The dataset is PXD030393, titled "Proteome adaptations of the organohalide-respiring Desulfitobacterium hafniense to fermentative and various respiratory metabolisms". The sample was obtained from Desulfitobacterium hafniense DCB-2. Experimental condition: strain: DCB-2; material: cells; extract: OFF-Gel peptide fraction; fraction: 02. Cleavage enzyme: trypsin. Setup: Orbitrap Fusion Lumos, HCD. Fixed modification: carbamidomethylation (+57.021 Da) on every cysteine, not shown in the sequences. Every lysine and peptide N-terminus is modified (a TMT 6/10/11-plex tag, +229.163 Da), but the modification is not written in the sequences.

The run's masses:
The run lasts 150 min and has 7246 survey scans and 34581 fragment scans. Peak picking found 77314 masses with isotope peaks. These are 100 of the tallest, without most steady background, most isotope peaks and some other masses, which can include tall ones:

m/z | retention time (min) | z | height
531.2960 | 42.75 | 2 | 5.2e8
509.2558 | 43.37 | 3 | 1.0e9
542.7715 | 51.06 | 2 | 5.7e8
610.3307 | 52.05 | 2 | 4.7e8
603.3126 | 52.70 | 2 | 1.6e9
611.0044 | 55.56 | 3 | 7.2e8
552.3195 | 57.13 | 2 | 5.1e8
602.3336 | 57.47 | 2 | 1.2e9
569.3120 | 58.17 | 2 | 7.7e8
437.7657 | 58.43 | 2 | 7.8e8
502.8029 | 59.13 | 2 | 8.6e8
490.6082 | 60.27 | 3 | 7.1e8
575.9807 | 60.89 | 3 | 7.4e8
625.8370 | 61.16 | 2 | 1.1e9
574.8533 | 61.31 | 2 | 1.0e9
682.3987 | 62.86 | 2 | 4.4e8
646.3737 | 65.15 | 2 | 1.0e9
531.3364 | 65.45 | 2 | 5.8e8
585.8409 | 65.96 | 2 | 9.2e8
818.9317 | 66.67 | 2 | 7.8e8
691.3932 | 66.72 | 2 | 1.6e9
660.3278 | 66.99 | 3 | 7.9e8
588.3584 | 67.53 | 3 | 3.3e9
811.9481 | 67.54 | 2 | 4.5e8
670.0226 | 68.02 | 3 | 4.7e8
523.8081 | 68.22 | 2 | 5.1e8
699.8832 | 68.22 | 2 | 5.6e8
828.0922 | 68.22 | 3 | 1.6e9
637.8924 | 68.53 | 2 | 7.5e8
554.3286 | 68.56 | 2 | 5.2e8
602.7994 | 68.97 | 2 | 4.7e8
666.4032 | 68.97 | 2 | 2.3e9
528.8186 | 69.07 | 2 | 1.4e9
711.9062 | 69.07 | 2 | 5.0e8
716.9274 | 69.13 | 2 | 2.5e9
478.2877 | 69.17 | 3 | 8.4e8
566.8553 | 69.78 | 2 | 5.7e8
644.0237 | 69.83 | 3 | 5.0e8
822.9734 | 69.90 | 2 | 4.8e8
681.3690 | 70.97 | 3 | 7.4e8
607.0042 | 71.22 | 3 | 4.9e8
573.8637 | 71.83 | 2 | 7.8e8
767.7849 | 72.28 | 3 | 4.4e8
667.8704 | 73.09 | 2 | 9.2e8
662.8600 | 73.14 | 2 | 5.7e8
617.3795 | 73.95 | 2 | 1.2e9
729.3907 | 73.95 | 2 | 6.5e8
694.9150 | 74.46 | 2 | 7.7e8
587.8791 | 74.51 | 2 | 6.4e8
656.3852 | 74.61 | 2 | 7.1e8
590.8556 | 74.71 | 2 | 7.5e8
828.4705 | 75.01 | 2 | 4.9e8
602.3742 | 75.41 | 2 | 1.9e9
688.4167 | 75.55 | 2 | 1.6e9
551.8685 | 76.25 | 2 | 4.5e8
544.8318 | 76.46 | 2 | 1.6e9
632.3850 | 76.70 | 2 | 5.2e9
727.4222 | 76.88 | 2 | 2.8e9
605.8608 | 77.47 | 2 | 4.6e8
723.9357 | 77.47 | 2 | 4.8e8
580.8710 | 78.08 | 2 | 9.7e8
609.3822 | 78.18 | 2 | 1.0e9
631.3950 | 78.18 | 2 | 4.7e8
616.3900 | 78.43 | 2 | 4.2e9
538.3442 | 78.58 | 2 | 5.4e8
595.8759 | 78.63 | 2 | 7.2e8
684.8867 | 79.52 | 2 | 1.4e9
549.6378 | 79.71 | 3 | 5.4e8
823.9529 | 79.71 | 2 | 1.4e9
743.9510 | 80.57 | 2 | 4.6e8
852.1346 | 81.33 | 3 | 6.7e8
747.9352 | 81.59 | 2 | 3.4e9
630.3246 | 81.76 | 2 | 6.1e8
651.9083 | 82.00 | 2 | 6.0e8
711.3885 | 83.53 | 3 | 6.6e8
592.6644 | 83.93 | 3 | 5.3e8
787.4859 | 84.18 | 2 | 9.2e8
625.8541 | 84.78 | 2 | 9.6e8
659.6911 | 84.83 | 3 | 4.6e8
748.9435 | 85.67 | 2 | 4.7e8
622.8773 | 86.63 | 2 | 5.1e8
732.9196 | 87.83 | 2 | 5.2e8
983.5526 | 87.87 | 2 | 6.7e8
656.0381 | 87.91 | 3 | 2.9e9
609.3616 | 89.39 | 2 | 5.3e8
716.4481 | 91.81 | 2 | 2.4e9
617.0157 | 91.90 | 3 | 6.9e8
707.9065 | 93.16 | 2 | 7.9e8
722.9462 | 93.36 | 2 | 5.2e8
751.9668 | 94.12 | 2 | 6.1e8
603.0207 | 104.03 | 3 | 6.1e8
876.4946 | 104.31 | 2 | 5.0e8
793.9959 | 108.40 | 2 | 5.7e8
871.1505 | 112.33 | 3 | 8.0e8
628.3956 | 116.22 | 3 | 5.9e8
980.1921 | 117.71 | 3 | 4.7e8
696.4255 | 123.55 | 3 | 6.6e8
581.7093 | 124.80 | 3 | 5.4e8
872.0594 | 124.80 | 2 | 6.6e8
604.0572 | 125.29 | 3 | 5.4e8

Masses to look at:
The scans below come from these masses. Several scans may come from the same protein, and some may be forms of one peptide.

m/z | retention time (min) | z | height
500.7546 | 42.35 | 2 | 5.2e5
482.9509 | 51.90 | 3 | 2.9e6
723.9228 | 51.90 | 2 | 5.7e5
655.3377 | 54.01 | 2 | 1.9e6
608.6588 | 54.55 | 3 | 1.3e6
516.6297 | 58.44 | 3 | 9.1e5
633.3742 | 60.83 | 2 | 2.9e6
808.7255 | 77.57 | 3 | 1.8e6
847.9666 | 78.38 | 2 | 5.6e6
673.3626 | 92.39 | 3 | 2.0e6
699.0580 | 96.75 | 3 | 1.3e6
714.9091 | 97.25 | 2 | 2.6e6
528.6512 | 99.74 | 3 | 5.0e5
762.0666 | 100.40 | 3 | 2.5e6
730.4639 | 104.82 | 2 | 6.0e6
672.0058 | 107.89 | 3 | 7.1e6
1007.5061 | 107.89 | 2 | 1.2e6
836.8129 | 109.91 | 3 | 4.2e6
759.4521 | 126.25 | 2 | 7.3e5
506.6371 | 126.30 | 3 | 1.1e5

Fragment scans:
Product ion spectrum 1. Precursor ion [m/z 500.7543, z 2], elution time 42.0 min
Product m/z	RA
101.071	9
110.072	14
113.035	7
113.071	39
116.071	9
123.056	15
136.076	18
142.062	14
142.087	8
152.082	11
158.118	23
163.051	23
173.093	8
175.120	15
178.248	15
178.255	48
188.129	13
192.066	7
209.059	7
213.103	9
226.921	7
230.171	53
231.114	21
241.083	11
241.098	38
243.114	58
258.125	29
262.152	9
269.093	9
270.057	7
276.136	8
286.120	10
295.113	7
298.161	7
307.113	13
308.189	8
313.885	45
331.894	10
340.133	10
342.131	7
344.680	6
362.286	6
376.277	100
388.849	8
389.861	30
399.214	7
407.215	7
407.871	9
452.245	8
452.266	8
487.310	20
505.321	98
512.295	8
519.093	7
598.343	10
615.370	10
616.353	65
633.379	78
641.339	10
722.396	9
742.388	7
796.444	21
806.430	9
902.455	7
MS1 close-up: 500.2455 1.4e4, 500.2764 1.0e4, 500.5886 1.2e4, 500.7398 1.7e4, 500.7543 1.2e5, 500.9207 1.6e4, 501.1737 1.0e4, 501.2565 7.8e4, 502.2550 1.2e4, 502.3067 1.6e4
Ranking: none found

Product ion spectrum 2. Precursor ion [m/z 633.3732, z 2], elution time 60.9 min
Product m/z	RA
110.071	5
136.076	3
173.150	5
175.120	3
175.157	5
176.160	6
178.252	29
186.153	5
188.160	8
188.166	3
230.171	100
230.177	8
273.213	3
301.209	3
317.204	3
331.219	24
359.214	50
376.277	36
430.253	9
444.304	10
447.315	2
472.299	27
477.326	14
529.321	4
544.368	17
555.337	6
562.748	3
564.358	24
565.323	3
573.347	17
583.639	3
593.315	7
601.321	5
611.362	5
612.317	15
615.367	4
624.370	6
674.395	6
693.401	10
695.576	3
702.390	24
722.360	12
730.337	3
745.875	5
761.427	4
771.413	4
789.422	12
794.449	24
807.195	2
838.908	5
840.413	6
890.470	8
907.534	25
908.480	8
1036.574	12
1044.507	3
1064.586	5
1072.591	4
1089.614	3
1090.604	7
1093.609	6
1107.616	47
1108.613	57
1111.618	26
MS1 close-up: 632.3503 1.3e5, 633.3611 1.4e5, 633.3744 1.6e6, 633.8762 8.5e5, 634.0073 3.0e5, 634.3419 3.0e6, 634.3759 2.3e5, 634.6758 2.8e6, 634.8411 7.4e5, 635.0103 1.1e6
Ranking:
- ELTESTK (prob. 99%)
Source protein: aminodeoxychorismate synthase (Dhaf_4443, B8FVP6)
Assigned peaks:
230.171,whole tag
331.219,a1+
359.214,b1+
376.277,y1+
444.304,a2+
472.299,b2+
477.326,y2+
555.337,b3-H2O+
564.358,y3+
573.347,b3+
624.370,parent-H2O++
674.395,a4+
693.401,y4+
702.390,b4+
761.427,a5+
771.413,b5-H2O+
789.422,b5+
794.449,y5+
890.470,b6+
907.534,y6+

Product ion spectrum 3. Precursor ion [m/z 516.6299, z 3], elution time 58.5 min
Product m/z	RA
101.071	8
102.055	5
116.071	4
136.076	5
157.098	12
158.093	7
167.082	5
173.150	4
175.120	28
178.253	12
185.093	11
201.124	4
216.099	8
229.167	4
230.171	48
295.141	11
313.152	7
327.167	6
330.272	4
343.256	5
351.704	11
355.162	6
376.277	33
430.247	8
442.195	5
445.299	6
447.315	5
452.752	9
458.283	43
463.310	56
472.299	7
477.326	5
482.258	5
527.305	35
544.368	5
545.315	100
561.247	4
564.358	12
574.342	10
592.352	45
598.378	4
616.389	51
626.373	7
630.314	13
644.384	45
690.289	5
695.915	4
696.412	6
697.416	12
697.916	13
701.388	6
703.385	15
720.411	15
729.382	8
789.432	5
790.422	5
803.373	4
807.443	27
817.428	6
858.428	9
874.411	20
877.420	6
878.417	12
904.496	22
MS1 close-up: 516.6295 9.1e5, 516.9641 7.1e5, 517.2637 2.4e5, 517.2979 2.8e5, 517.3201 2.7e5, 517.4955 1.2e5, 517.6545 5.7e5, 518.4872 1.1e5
Ranking: no reliable match

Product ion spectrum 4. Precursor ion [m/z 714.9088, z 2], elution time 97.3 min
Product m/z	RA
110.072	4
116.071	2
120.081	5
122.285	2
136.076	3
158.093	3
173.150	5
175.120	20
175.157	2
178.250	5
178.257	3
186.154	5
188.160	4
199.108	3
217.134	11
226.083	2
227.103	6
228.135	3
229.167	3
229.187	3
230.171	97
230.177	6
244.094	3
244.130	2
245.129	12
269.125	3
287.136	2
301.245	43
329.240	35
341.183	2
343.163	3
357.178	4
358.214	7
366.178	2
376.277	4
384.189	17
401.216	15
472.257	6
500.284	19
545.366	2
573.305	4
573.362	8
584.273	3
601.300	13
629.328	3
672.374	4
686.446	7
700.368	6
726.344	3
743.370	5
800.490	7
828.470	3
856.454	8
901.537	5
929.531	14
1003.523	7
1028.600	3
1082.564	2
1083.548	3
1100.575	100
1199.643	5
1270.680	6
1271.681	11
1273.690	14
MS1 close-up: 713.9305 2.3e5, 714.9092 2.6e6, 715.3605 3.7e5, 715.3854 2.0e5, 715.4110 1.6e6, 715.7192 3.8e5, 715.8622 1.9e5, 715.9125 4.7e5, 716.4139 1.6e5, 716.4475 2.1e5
Ranking:
- VPFLNQ(deam)VPER (prob. 99%)
Source protein: Glycolate oxidase iron-sulfur subunit (Dhaf_4384, B8FVI7)
Assigned peaks:
120.081,Imm-F
158.093,y1-NH3+
175.120,y1+
199.108,int(PE-CO)
217.134,int(PF-CO)
227.103,int(PE)
228.135,int(LN)
230.171,whole tag
244.094,int(NQ(deam))
245.129,int(PF)
287.136,y2-NH3+
301.245,a1+
329.240,b1+
343.163,int(NQ(deam)V)
357.178,int(LNQ(deam))
358.214,int(PFL)
384.189,y3-NH3+
401.216,y3+
472.257,int(PFLN)
500.284,y4+
545.366,a3+
573.362,b3+
601.300,int(PFLNQ(deam))
629.328,y5+
686.446,b4+
700.368,int(PFLNQ(deam)V)
726.344,y6-NH3+
743.370,y6+
800.490,b5+
856.454,y7+
901.537,a6+
929.531,b6+
1003.523,y8+
1028.600,b7+
1082.564,y9-H2O+
1083.548,y9-NH3+
1100.575,y9+

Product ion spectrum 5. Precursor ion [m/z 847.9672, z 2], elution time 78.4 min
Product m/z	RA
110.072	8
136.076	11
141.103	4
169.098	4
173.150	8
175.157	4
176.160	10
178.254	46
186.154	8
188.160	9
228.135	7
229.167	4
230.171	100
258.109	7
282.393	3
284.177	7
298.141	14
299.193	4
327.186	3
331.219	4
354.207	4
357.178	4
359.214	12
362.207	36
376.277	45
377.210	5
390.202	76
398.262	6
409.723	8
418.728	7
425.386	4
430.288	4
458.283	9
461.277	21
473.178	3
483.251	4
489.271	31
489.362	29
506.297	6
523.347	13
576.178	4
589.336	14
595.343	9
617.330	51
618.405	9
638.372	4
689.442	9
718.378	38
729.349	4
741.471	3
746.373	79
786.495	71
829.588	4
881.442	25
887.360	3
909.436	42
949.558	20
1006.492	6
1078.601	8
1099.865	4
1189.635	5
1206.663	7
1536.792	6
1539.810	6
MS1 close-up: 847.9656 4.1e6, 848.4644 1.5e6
Ranking:
- CVQEYPAELK (prob. 99%)
Source protein: Type II secretion system protein E (Dhaf_3555, B8FQB2)
Assigned peaks:
136.076,Imm-Y
141.103,int(PA-CO)
169.098,int(PA)
228.135,int(VQ)
230.171,whole tag
258.109,int(QE)
298.141,int(PAE)
357.178,int(VQE)
362.207,a1+
376.277,y1+
390.202,b1+
461.277,a2+
489.271,b2+
489.362,y2+
589.336,a3+
617.330,b3+
618.405,y3+
689.442,y4+
718.378,a4+
729.349,b4-NH3+
746.373,b4+
786.495,y5+
881.442,a5+
909.436,b5+
949.558,y6+
1006.492,b6+
1078.601,y7+
1189.635,y8-NH3+
1206.663,y8+

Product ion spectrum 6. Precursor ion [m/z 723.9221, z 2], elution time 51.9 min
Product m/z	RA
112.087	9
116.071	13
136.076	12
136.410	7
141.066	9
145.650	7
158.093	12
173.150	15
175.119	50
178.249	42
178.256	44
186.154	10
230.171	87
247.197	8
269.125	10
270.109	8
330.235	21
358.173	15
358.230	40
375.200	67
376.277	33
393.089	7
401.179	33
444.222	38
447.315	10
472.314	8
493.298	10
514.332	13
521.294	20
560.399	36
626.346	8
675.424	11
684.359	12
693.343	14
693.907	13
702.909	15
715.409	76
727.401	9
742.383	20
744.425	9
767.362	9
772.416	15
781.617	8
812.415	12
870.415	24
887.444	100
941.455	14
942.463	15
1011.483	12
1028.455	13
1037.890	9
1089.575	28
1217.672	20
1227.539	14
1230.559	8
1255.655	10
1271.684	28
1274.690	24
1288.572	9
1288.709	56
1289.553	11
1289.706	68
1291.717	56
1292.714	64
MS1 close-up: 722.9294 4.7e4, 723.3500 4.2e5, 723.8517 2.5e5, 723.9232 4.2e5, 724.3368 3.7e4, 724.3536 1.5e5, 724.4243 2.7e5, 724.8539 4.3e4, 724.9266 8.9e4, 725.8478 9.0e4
Ranking:
- QREEDLAK (prob. 99%)
Source protein: Peptidase M23 (Dhaf_4740, B8FYY3)
Assigned peaks:
112.087,Imm-R-NH3
230.171,whole tag
330.235,a1+
358.230,b1+
376.277,y1+
444.222,b5++
447.315,y2+
514.332,b2+
560.399,y3+
626.346,b3-NH3+
675.424,y4+
715.409,parent-NH3++
744.425,a4+
772.416,b4+
870.415,b5-NH3+
887.444,b5+

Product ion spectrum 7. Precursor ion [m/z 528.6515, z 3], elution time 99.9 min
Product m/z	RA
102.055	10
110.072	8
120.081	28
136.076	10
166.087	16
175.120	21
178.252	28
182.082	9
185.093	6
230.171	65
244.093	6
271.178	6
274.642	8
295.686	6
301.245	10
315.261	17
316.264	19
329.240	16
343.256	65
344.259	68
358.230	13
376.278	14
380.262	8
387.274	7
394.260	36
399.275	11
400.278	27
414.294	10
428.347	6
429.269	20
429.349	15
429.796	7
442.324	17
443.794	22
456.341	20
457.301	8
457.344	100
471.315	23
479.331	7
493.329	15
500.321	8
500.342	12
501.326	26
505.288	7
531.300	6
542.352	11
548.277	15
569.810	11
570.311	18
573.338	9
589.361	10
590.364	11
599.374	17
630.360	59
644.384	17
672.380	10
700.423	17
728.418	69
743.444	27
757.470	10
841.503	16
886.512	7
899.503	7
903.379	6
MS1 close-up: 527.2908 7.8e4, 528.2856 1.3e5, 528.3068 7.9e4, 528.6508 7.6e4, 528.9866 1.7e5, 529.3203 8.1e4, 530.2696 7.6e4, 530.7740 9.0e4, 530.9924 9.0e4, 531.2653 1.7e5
Ranking:
- QAIGEILGGEVIR (prob. 99%)
Source protein: aminodeoxychorismate synthase (Dhaf_4443, B8FVP6)
Assigned peaks:
102.055,Imm-E
175.120,y1+
230.171,whole tag
244.093,int(GGE)
271.178,y2-NH3+
358.230,b1+
387.274,y3+
429.269,b2+
542.352,b3+
573.338,y5+
599.374,b4+
630.360,y6+
700.423,a5+
728.418,b5+
743.444,y7+
841.503,b6+

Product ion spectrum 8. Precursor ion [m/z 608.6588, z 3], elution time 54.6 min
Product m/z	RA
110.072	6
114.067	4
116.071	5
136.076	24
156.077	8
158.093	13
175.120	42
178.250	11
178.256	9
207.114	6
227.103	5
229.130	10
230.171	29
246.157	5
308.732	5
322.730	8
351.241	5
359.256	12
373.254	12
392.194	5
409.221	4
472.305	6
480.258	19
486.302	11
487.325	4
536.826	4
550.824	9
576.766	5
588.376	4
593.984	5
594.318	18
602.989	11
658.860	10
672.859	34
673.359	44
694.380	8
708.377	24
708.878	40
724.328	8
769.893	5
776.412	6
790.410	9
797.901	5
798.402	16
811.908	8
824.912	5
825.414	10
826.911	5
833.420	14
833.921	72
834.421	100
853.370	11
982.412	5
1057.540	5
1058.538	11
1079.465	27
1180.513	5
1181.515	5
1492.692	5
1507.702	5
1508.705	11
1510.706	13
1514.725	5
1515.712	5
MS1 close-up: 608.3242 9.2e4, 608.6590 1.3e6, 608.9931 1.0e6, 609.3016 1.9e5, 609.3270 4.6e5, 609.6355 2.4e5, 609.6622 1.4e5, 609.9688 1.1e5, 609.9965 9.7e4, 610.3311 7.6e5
Ranking:
- GKTPEEDEAYAR (prob. 99%)
Source protein: aminodeoxychorismate synthase (Dhaf_4443, B8FVP6)
Assigned peaks:
136.076,Imm-Y
158.093,y1-NH3+
175.120,y1+
229.130,y2-NH3+
230.171,whole tag
246.157,y2+
322.730,b2++
373.254,b3++
392.194,y3-NH3+
409.221,y3+
480.258,y4+
486.302,b5++
550.824,b6++
672.859,b8++
673.359,b8++ isotope
708.377,b9++
708.878,b9++ isotope
724.328,y6+
853.370,y7+
982.412,y8+
1079.465,y9+
1180.513,y10+
1181.515,y10+ isotope

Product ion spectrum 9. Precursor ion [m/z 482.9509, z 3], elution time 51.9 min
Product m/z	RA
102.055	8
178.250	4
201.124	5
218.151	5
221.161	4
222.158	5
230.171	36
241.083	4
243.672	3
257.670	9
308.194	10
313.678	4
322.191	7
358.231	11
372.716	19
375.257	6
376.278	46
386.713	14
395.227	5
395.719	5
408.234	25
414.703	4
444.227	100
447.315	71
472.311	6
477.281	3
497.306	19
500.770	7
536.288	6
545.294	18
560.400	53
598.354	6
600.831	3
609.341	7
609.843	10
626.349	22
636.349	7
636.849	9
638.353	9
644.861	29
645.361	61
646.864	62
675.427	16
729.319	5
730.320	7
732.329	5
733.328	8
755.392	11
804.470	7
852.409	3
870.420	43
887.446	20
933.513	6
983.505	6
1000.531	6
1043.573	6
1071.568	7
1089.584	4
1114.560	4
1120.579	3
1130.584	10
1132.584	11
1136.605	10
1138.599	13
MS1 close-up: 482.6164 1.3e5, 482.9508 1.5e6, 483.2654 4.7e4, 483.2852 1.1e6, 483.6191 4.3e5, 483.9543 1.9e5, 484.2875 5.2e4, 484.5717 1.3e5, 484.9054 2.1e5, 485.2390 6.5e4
The same neutral mass as scan 6, in a different charge state and at about the same time. Shared peaks include scan 6's b1+, b5+, b5++, y1+, y2+, y3+ and y4+.
Ranking:
- QREEDLAK (prob. 99%)
Source protein: Peptidase M23 (Dhaf_4740, B8FYY3)
Assigned peaks:
102.055,Imm-E
230.171,whole tag
257.670,b2++
313.678,b3-NH3++
322.191,b3++
358.231,b1+
376.278,y1+
386.713,b4++
444.227,b5++
447.315,y2+
497.306,b2-NH3+
500.770,b6++
536.288,b7++
560.400,y3+
626.349,b3-NH3+
675.427,y4+
755.392,b4-NH3+
804.470,y5+
870.420,b5-NH3+
887.446,b5+
933.513,y6+
983.505,b6-NH3+
1000.531,b6+
1043.573,a7+
1071.568,b7+

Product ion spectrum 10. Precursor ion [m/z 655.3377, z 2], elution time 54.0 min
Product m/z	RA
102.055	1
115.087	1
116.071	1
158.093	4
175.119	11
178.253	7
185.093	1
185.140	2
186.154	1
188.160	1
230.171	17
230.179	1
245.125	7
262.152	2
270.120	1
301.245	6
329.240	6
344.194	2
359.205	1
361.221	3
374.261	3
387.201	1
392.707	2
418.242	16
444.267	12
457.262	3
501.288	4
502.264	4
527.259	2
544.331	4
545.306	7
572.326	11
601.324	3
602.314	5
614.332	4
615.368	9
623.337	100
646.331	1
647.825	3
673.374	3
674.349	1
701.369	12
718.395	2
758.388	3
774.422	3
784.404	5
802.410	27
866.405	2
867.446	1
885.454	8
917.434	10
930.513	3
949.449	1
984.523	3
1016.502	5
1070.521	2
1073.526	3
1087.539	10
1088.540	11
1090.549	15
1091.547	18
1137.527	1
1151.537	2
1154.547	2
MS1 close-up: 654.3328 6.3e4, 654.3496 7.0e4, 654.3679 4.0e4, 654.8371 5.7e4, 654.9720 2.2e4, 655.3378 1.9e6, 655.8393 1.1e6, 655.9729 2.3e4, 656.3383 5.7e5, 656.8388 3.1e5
Ranking:
- VDGAETM(ox)VSR (prob. 99%)
Source protein: Glycolate oxidase iron-sulfur subunit (Dhaf_4384, B8FVI7)
Assigned peaks:
102.055,Imm-E
158.093,y1-NH3+
175.119,y1+
230.171,whole tag
245.125,y2-NH3+
262.152,y2+
301.245,a1+
329.240,b1+
344.194,y3-NH3+
361.221,y3+
444.267,b2+
501.288,b3+
544.331,a4+
545.306,y5-CH4SO+
572.326,b4+
623.337,parent-CH4SO++
646.331,parent-H2O++
673.374,a5+
674.349,y6-CH4SO+
701.369,b5+
774.422,a6+
784.404,b6-H2O+
802.410,b6+
866.405,y8+
885.454,b7-CH4SO+
917.434,y9-CH4SO+
949.449,b7+
984.523,b8-CH4SO+

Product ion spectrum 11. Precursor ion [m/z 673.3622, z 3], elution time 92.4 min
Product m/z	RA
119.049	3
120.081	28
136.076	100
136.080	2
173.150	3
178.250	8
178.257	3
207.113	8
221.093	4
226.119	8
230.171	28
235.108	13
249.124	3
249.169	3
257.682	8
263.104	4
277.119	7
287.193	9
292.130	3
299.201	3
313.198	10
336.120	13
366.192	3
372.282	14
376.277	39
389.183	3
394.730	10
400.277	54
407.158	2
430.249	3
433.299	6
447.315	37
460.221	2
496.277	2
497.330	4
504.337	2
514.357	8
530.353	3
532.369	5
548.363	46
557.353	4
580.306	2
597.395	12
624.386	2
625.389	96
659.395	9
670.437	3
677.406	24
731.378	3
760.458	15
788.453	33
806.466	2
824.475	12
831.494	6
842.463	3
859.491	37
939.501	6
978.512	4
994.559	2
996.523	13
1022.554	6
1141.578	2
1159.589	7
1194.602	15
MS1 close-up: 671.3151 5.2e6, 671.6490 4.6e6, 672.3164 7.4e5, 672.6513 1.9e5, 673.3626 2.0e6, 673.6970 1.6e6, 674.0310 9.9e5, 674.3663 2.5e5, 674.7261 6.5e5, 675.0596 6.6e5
Ranking:
- GLPQYAYGDFETAK (prob. 99%)
Source protein: Glycolate oxidase iron-sulfur subunit (Dhaf_4384, B8FVI7)
Assigned peaks:
120.081,Imm-F
136.076,Imm-Y
207.113,int(YA-CO)
221.093,int(YG)
226.119,int(PQ)
230.171,whole tag
235.108,int(YA)
249.124,int(FE-CO)
263.104,int(DF)
277.119,int(FE)
287.193,b1+
292.130,int(QY)
336.120,int(YGD)
372.282,a2+
376.277,y1+
389.183,int(PQY)
400.277,b2+
407.158,int(AYGD)
447.315,y2+
460.221,int(PQYA)
497.330,b3+
530.353,y3-H2O+
548.363,y3+
597.395,a4+
625.389,b4+
659.395,y4-H2O+
677.406,y4+
760.458,a5+
788.453,b5+
806.466,y5-H2O+
824.475,y5+
831.494,a6+
842.463,b6-NH3+
859.491,b6+
939.501,y6+
978.512,y7-H2O+
994.559,a7+
996.523,y7+
1022.554,b7+
1141.578,y8-H2O+
1159.589,y8+
1194.602,b9+

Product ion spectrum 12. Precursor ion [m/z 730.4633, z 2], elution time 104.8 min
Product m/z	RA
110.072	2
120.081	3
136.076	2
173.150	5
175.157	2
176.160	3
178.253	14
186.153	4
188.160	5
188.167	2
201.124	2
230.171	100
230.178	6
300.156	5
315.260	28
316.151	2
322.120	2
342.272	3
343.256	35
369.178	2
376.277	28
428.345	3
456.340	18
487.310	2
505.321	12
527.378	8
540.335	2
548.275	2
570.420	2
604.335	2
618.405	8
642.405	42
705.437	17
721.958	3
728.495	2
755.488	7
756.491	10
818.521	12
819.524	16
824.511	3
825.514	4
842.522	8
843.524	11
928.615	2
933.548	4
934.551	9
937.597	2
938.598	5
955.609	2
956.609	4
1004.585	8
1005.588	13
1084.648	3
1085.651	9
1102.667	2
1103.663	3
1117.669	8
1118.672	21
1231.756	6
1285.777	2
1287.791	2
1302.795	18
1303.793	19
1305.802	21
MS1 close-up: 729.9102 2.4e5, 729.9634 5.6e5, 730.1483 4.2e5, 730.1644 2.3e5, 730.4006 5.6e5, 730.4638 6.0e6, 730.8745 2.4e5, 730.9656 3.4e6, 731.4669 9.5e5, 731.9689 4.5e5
Ranking:
- ILADISLEK (prob. 99%)
Source protein: Peptidase M23 (Dhaf_4740, B8FYY3)
Assigned peaks:
201.124,int(IS)
230.171,whole tag
300.156,int(LAD)
315.260,a1+
316.151,int(DIS)
343.256,b1+
376.277,y1+
428.345,a2+
456.340,b2+
487.310,y2-H2O+
505.321,y2+
527.378,b3+
618.405,y3+
642.405,b4+
705.437,y4+
755.488,b5+
818.521,y5+
824.511,b6-H2O+
842.522,b6+
933.548,y6+
937.597,b7-H2O+
955.609,b7+
1004.585,y7+
1084.648,b8+
1117.669,y8+

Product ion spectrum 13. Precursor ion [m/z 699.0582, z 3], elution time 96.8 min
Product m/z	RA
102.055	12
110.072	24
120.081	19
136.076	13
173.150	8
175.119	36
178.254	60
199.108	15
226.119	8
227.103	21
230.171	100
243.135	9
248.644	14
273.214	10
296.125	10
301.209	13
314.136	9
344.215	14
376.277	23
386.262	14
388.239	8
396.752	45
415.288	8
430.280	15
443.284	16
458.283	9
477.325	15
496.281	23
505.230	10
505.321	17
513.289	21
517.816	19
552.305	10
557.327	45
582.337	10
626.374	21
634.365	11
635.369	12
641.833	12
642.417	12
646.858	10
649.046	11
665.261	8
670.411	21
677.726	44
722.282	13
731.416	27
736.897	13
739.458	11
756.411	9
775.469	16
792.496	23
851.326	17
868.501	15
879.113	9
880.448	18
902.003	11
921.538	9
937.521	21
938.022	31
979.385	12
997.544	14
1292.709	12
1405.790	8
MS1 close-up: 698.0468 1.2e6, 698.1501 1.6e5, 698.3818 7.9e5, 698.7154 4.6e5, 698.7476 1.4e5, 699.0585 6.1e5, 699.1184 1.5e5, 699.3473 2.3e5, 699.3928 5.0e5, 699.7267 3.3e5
Ranking:
- AM(ox)EIIEELEPYKR (prob. 99%)
Source protein: aminodeoxychorismate synthase (Dhaf_4443, B8FVP6)
Assigned peaks:
102.055,Imm-E
136.076,Imm-Y
175.119,y1+
230.171,whole tag
273.214,a1+
301.209,b1+
388.239,y4-NH3++
396.752,y4++
513.289,b3-CH4SO+
517.816,y6++
582.337,y7++
626.374,b4-CH4SO+
646.858,y8++
677.726,parent-CH4SO+++
739.458,b5-CH4SO+
775.469,y4-NH3+
792.496,y4+
868.501,b6-CH4SO+
921.538,y5+
997.544,b7-CH4SO+
1292.709,y8+
1405.790,y9+

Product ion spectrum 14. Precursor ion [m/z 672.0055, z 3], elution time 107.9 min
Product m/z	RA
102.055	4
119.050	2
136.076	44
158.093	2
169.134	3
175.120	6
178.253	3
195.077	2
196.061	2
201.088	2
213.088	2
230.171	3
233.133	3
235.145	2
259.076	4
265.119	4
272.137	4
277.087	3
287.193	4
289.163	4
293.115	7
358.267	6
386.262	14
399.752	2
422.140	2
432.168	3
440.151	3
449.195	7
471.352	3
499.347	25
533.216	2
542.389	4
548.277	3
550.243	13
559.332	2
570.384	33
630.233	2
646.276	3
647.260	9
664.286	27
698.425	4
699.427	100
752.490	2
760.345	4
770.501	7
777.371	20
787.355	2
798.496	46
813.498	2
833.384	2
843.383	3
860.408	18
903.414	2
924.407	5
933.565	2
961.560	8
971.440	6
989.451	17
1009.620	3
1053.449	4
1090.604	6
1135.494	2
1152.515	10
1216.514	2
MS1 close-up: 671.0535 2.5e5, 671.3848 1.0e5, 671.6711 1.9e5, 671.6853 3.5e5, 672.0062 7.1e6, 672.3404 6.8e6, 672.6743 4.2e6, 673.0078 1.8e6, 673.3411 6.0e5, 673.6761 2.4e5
Ranking:
- GVLAEVYEM(ox)LNTCNR (prob. 99%)
Source protein: Glycolate oxidase iron-sulfur subunit (Dhaf_4384, B8FVI7)
Assigned peaks:
102.055,Imm-E
136.076,Imm-Y
158.093,y1-NH3+
175.120,y1+
201.088,int(AE)
230.171,whole tag
259.076,int(EM(ox)-H2O)
265.119,int(YE-CO)
272.137,y2-NH3+
277.087,int(EM(ox))
287.193,b1+
289.163,y2+
293.115,int(YE)
358.267,a2+
386.262,b2+
422.140,int(YEM(ox)-H2O)
432.168,y3-NH3+
440.151,int(YEM(ox))
449.195,y3+
471.352,a3+
499.347,b3+
533.216,y4-NH3+
542.389,a4+
550.243,y4+
570.384,b4+
646.276,y5-H2O+
647.260,y5-NH3+
664.286,y5+
699.427,b5+
760.345,y6-NH3+
770.501,a6+
777.371,y6+
798.496,b6+
860.408,y7-CH4SO+
924.407,y7+
933.565,a7+
961.560,b7+
989.451,y8-CH4SO+
1053.449,y8+
1090.604,b8+
1152.515,y9-CH4SO+
1216.514,y9+

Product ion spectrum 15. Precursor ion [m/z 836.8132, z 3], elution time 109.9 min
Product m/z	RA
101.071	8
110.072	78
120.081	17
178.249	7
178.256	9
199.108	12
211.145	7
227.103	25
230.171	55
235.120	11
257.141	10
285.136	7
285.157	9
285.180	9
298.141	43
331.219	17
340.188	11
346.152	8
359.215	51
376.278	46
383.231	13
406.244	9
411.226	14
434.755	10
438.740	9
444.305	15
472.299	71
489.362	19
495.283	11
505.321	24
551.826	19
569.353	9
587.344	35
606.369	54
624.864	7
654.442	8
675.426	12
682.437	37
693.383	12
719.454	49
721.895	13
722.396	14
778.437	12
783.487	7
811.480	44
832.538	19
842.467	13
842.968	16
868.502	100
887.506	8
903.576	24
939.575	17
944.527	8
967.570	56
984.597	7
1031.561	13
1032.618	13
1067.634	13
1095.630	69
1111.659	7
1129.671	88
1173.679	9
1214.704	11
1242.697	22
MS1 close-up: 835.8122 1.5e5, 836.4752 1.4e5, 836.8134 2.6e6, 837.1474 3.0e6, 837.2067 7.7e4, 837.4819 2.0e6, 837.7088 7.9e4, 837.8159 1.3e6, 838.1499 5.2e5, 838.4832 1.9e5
Ranking:
- ELPLEGVQFHPEAILTEK (prob. 99%)
Source protein: aminodeoxychorismate synthase (Dhaf_4443, B8FVP6)
Assigned peaks:
101.071,Imm-Q
110.072,Imm-H
120.081,Imm-F
199.108,int(PE-CO)
211.145,int(LP)
227.103,int(PE)
230.171,whole tag
235.120,int(HP)
257.141,int(FH-CO)
285.136,int(FH)
285.157,int(GVQ)
298.141,int(PEA)
331.219,a1+
340.188,int(PLE)
359.215,b1+
376.278,y1+
411.226,int(PEAI)
444.305,a2+
472.299,b2+
505.321,y2+
569.353,b3+
606.369,y3+
624.864,y9-H2O++
654.442,a4+
682.437,b4+
719.454,y4+
783.487,a5+
811.480,b5+
832.538,y5+
868.502,b6+
903.576,y6+
939.575,a7+
967.570,b7+
1032.618,y7+
1067.634,a8+
1095.630,b8+
1111.659,y8-H2O+
1129.671,y8+
1214.704,a9+
1242.697,b9+

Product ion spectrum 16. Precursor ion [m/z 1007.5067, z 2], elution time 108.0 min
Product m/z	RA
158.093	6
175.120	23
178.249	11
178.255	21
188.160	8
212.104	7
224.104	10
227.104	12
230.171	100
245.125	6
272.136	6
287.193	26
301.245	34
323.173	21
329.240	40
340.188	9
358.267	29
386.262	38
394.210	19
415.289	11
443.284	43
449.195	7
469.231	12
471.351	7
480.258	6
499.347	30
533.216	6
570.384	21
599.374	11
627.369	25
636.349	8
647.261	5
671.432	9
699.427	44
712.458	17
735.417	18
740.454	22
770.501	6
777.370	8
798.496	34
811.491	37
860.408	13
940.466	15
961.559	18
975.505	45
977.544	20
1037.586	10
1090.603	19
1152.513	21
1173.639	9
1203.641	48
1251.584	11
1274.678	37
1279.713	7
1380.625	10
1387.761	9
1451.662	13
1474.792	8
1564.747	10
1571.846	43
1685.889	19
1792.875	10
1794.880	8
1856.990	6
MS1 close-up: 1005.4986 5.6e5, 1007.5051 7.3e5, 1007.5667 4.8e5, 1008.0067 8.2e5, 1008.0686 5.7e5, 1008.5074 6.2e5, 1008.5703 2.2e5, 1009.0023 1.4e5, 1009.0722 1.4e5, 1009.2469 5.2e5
Same neutral mass as scan 14, in a different charge state and at about the same time. The peaks in common include that scan's b4+, b5+, b6+, b7+, b8+, y1+, y3+ and y6+.
Ranking:
- GVLAEVYEM(ox)LNTCNR (prob. 99%)
Source protein: Glycolate oxidase iron-sulfur subunit (Dhaf_4384, B8FVI7)
Assigned peaks:
158.093,y1-NH3+
175.120,y1+
230.171,whole tag
272.136,y2-NH3+
287.193,b1+
358.267,a2+
386.262,b2+
449.195,y3+
471.351,a3+
499.347,b3+
533.216,y4-NH3+
570.384,b4+
647.261,y5-NH3+
671.432,a5+
699.427,b5+
770.501,a6+
777.370,y6+
798.496,b6+
860.408,y7-CH4SO+
961.559,b7+
975.505,parent-CH4SO++
1090.603,b8+
1152.513,y9-CH4SO+
1173.639,b9-CH4SO+
1251.584,y10-CH4SO+
1380.625,y11-CH4SO+
1451.662,y12-CH4SO+
1564.747,y13-CH4SO+

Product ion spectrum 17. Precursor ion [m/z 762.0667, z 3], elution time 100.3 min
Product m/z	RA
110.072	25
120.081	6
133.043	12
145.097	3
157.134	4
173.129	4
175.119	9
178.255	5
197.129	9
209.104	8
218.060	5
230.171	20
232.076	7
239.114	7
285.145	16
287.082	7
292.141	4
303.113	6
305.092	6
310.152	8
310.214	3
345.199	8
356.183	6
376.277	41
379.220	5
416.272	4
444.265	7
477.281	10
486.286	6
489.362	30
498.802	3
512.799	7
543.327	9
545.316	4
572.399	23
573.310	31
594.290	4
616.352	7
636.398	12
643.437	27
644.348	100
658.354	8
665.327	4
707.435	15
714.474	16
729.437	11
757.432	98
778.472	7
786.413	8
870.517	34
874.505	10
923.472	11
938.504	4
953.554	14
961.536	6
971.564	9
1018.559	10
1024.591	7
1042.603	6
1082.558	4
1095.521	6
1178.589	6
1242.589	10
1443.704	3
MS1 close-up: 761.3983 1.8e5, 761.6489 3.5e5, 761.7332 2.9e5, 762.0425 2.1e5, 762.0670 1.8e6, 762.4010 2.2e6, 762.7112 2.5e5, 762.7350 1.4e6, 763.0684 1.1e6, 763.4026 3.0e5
Ranking:
- DVEAIITACGSCAAM(ox)LK (prob. 99%)
Source protein: Glycolate oxidase iron-sulfur subunit (Dhaf_4384, B8FVI7)
Assigned peaks:
133.043,Imm-C(cam)
218.060,int(CG)
230.171,whole tag
232.076,int(AC)
287.082,int(CGS-H2O)
303.113,int(CAA)
305.092,int(CGS)
345.199,b1+
376.277,y1+
416.272,a2+
444.265,b2+
489.362,y2+
545.316,a3+
572.399,y3-CH4SO+
573.310,b3+
616.352,a4+
636.398,y3+
643.437,y4-CH4SO+
644.348,b4+
707.435,y4+
714.474,y5-CH4SO+
729.437,a5+
757.432,b5+
778.472,y5+
870.517,b6+
874.505,y6-CH4SO+
938.504,y6+
953.554,b7-H2O+
961.536,y7-CH4SO+
971.564,b7+
1018.559,y8-CH4SO+
1024.591,b8-H2O+
1042.603,b8+
1082.558,y8+
1178.589,y9-CH4SO+
1242.589,y9+

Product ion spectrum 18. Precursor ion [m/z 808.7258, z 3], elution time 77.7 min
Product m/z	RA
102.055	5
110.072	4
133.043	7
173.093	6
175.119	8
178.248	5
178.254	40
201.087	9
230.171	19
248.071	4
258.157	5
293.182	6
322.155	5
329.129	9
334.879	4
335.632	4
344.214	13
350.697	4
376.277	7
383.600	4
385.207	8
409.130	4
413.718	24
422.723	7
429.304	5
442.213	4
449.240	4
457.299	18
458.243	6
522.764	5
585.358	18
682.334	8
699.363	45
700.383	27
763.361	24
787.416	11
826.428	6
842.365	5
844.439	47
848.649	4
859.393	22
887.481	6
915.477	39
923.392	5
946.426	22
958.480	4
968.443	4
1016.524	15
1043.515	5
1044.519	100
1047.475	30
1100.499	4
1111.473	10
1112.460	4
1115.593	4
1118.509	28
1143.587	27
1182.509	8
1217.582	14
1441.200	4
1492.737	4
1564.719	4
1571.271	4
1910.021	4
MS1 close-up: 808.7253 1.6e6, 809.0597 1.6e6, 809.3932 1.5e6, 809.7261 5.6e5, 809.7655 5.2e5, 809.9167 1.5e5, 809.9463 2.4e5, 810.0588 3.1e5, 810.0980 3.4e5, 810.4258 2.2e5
Ranking:
- NIQDSGAEVVATSCPACIM(ox)R (prob. 99%)
Source protein: Glycolate oxidase iron-sulfur subunit (Dhaf_4384, B8FVI7)
Assigned peaks:
102.055,Imm-E
133.043,Imm-C(cam)
173.093,int(AT)
175.119,y1+
201.087,int(AE)
230.171,whole tag
248.071,int(SC)
258.157,y2-CH4SO+
322.155,y2+
329.129,int(CPA)
344.214,b1+
429.304,a2+
442.213,int(PACI)
457.299,b2+
585.358,b3+
699.363,y6-CH4SO+
700.383,b4+
763.361,y6+
787.416,b5+
826.428,b6-H2O+
844.439,b6+
859.393,y7-CH4SO+
887.481,a7+
915.477,b7+
923.392,y7+
946.426,y8-CH4SO+
1016.524,a8+
1044.519,b8+
1047.475,y9-CH4SO+
1111.473,y9+
1115.593,a9+
1118.509,y10-CH4SO+
1143.587,b9+
1182.509,y10+
1217.582,y11-CH4SO+

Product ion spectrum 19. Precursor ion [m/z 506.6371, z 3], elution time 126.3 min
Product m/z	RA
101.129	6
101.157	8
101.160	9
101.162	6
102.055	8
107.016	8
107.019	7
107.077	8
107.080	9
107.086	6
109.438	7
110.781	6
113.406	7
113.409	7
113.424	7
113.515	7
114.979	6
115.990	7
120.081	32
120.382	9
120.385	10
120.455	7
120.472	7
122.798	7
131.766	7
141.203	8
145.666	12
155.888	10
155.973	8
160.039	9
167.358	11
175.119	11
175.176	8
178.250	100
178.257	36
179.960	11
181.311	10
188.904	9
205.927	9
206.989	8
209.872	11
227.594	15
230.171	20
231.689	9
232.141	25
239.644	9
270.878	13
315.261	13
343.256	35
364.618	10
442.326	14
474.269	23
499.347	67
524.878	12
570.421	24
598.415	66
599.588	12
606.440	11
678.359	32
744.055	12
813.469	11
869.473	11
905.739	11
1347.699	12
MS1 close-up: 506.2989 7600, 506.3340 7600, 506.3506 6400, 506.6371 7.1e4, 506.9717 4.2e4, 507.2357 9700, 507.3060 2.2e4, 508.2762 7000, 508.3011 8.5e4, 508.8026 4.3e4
Ranking:
- LVGVLEGFLEGR (prob. 99%)
Source protein: aminodeoxychorismate synthase (Dhaf_4443, B8FVP6)
Assigned peaks:
102.055,Imm-E
120.081,Imm-F
175.119,y1+
230.171,whole tag
232.141,y2+
315.261,a1+
343.256,b1+
442.326,b2+
474.269,y4+
499.347,b3+
570.421,a4+
598.415,b4+
678.359,y6+

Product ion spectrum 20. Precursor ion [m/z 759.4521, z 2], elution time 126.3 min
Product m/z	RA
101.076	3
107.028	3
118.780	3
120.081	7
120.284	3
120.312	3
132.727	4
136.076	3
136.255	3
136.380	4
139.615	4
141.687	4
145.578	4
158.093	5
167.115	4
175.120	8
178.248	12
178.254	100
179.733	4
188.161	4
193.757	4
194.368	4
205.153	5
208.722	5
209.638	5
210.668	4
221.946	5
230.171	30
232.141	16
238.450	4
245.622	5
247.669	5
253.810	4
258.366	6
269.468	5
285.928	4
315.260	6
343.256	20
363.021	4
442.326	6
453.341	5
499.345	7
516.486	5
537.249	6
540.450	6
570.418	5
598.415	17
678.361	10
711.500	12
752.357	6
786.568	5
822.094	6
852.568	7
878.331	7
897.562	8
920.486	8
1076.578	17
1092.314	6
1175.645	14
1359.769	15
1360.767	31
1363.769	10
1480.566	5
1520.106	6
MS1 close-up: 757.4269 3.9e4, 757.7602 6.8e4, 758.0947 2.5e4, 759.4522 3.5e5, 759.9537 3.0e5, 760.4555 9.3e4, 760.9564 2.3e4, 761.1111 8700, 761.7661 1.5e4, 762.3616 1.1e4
Same neutral mass as scan 19, at another charge and at about the same time. The peaks in common include scan 19's b1+, b2+, b3+, b4+, y1+, y2+ and y6+.
Ranking:
- LVGVLEGFLEGR (prob. 99%)
Source protein: aminodeoxychorismate synthase (Dhaf_4443, B8FVP6)
Assigned peaks:
120.081,Imm-F
158.093,y1-NH3+
175.120,y1+
230.171,whole tag
232.141,y2+
315.260,a1+
343.256,b1+
442.326,b2+
499.345,b3+
570.418,a4+
598.415,b4+
678.361,y6+
711.500,b5+
897.562,b7+
920.486,y8+
1076.578,y10+
1175.645,y11+

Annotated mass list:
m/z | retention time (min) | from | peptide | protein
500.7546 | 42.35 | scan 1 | unlabelled | -
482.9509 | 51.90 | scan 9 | QREEDLAK | Peptidase M23 (B8FYY3)
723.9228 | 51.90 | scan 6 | QREEDLAK | Peptidase M23 (B8FYY3)
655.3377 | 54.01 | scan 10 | VDGAETM(ox)VSR | Glycolate oxidase iron-sulfur subunit (B8FVI7)
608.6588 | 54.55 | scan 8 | GKTPEEDEAYAR | aminodeoxychorismate synthase (B8FVP6)
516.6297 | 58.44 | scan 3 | unlabelled | -
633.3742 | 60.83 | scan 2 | ELTESTK | aminodeoxychorismate synthase (B8FVP6)
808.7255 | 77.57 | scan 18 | NIQDSGAEVVATSCPACIM(ox)R | Glycolate oxidase iron-sulfur subunit (B8FVI7)
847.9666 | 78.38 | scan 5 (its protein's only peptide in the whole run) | CVQEYPAELK | Type II secretion system protein E (B8FQB2) (rests on one peptide)
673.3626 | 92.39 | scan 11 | GLPQYAYGDFETAK | Glycolate oxidase iron-sulfur subunit (B8FVI7)
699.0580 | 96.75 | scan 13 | AM(ox)EIIEELEPYKR | aminodeoxychorismate synthase (B8FVP6)
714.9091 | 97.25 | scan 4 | VPFLNQ(deam)VPER | Glycolate oxidase iron-sulfur subunit (B8FVI7)
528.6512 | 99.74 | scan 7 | QAIGEILGGEVIR | aminodeoxychorismate synthase (B8FVP6)
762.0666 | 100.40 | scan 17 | DVEAIITACGSCAAM(ox)LK | Glycolate oxidase iron-sulfur subunit (B8FVI7)
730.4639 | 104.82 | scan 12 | ILADISLEK | Peptidase M23 (B8FYY3)
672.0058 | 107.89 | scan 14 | GVLAEVYEM(ox)LNTCNR | Glycolate oxidase iron-sulfur subunit (B8FVI7)
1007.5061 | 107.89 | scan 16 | GVLAEVYEM(ox)LNTCNR | Glycolate oxidase iron-sulfur subunit (B8FVI7)
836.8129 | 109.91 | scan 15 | ELPLEGVQFHPEAILTEK | aminodeoxychorismate synthase (B8FVP6)
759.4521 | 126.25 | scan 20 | LVGVLEGFLEGR | aminodeoxychorismate synthase (B8FVP6)
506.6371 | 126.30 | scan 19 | LVGVLEGFLEGR | aminodeoxychorismate synthase (B8FVP6)

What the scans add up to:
- Scans 2, 7, 8, 13, 15, 19 and 20: 6 peptides of aminodeoxychorismate synthase (Dhaf_4443, B8FVP6). These scans cover residues 83-95, 159-176, 389-400, 544-562 and 639-651 of its 721 residues.
- Scans 4, 10, 11, 14, 16, 17 and 18: 6 peptides of Glycolate oxidase iron-sulfur subunit (Dhaf_4384, B8FVI7). These scans cover residues 2-16, 29-38, 153-162, 212-225, 239-255 and 368-387 of its 414 residues.
- Scans 6, 9 and 12: 2 peptides of Peptidase M23 (Dhaf_4740, B8FYY3). These scans cover residues 101-108 and 158-166 of its 377 residues.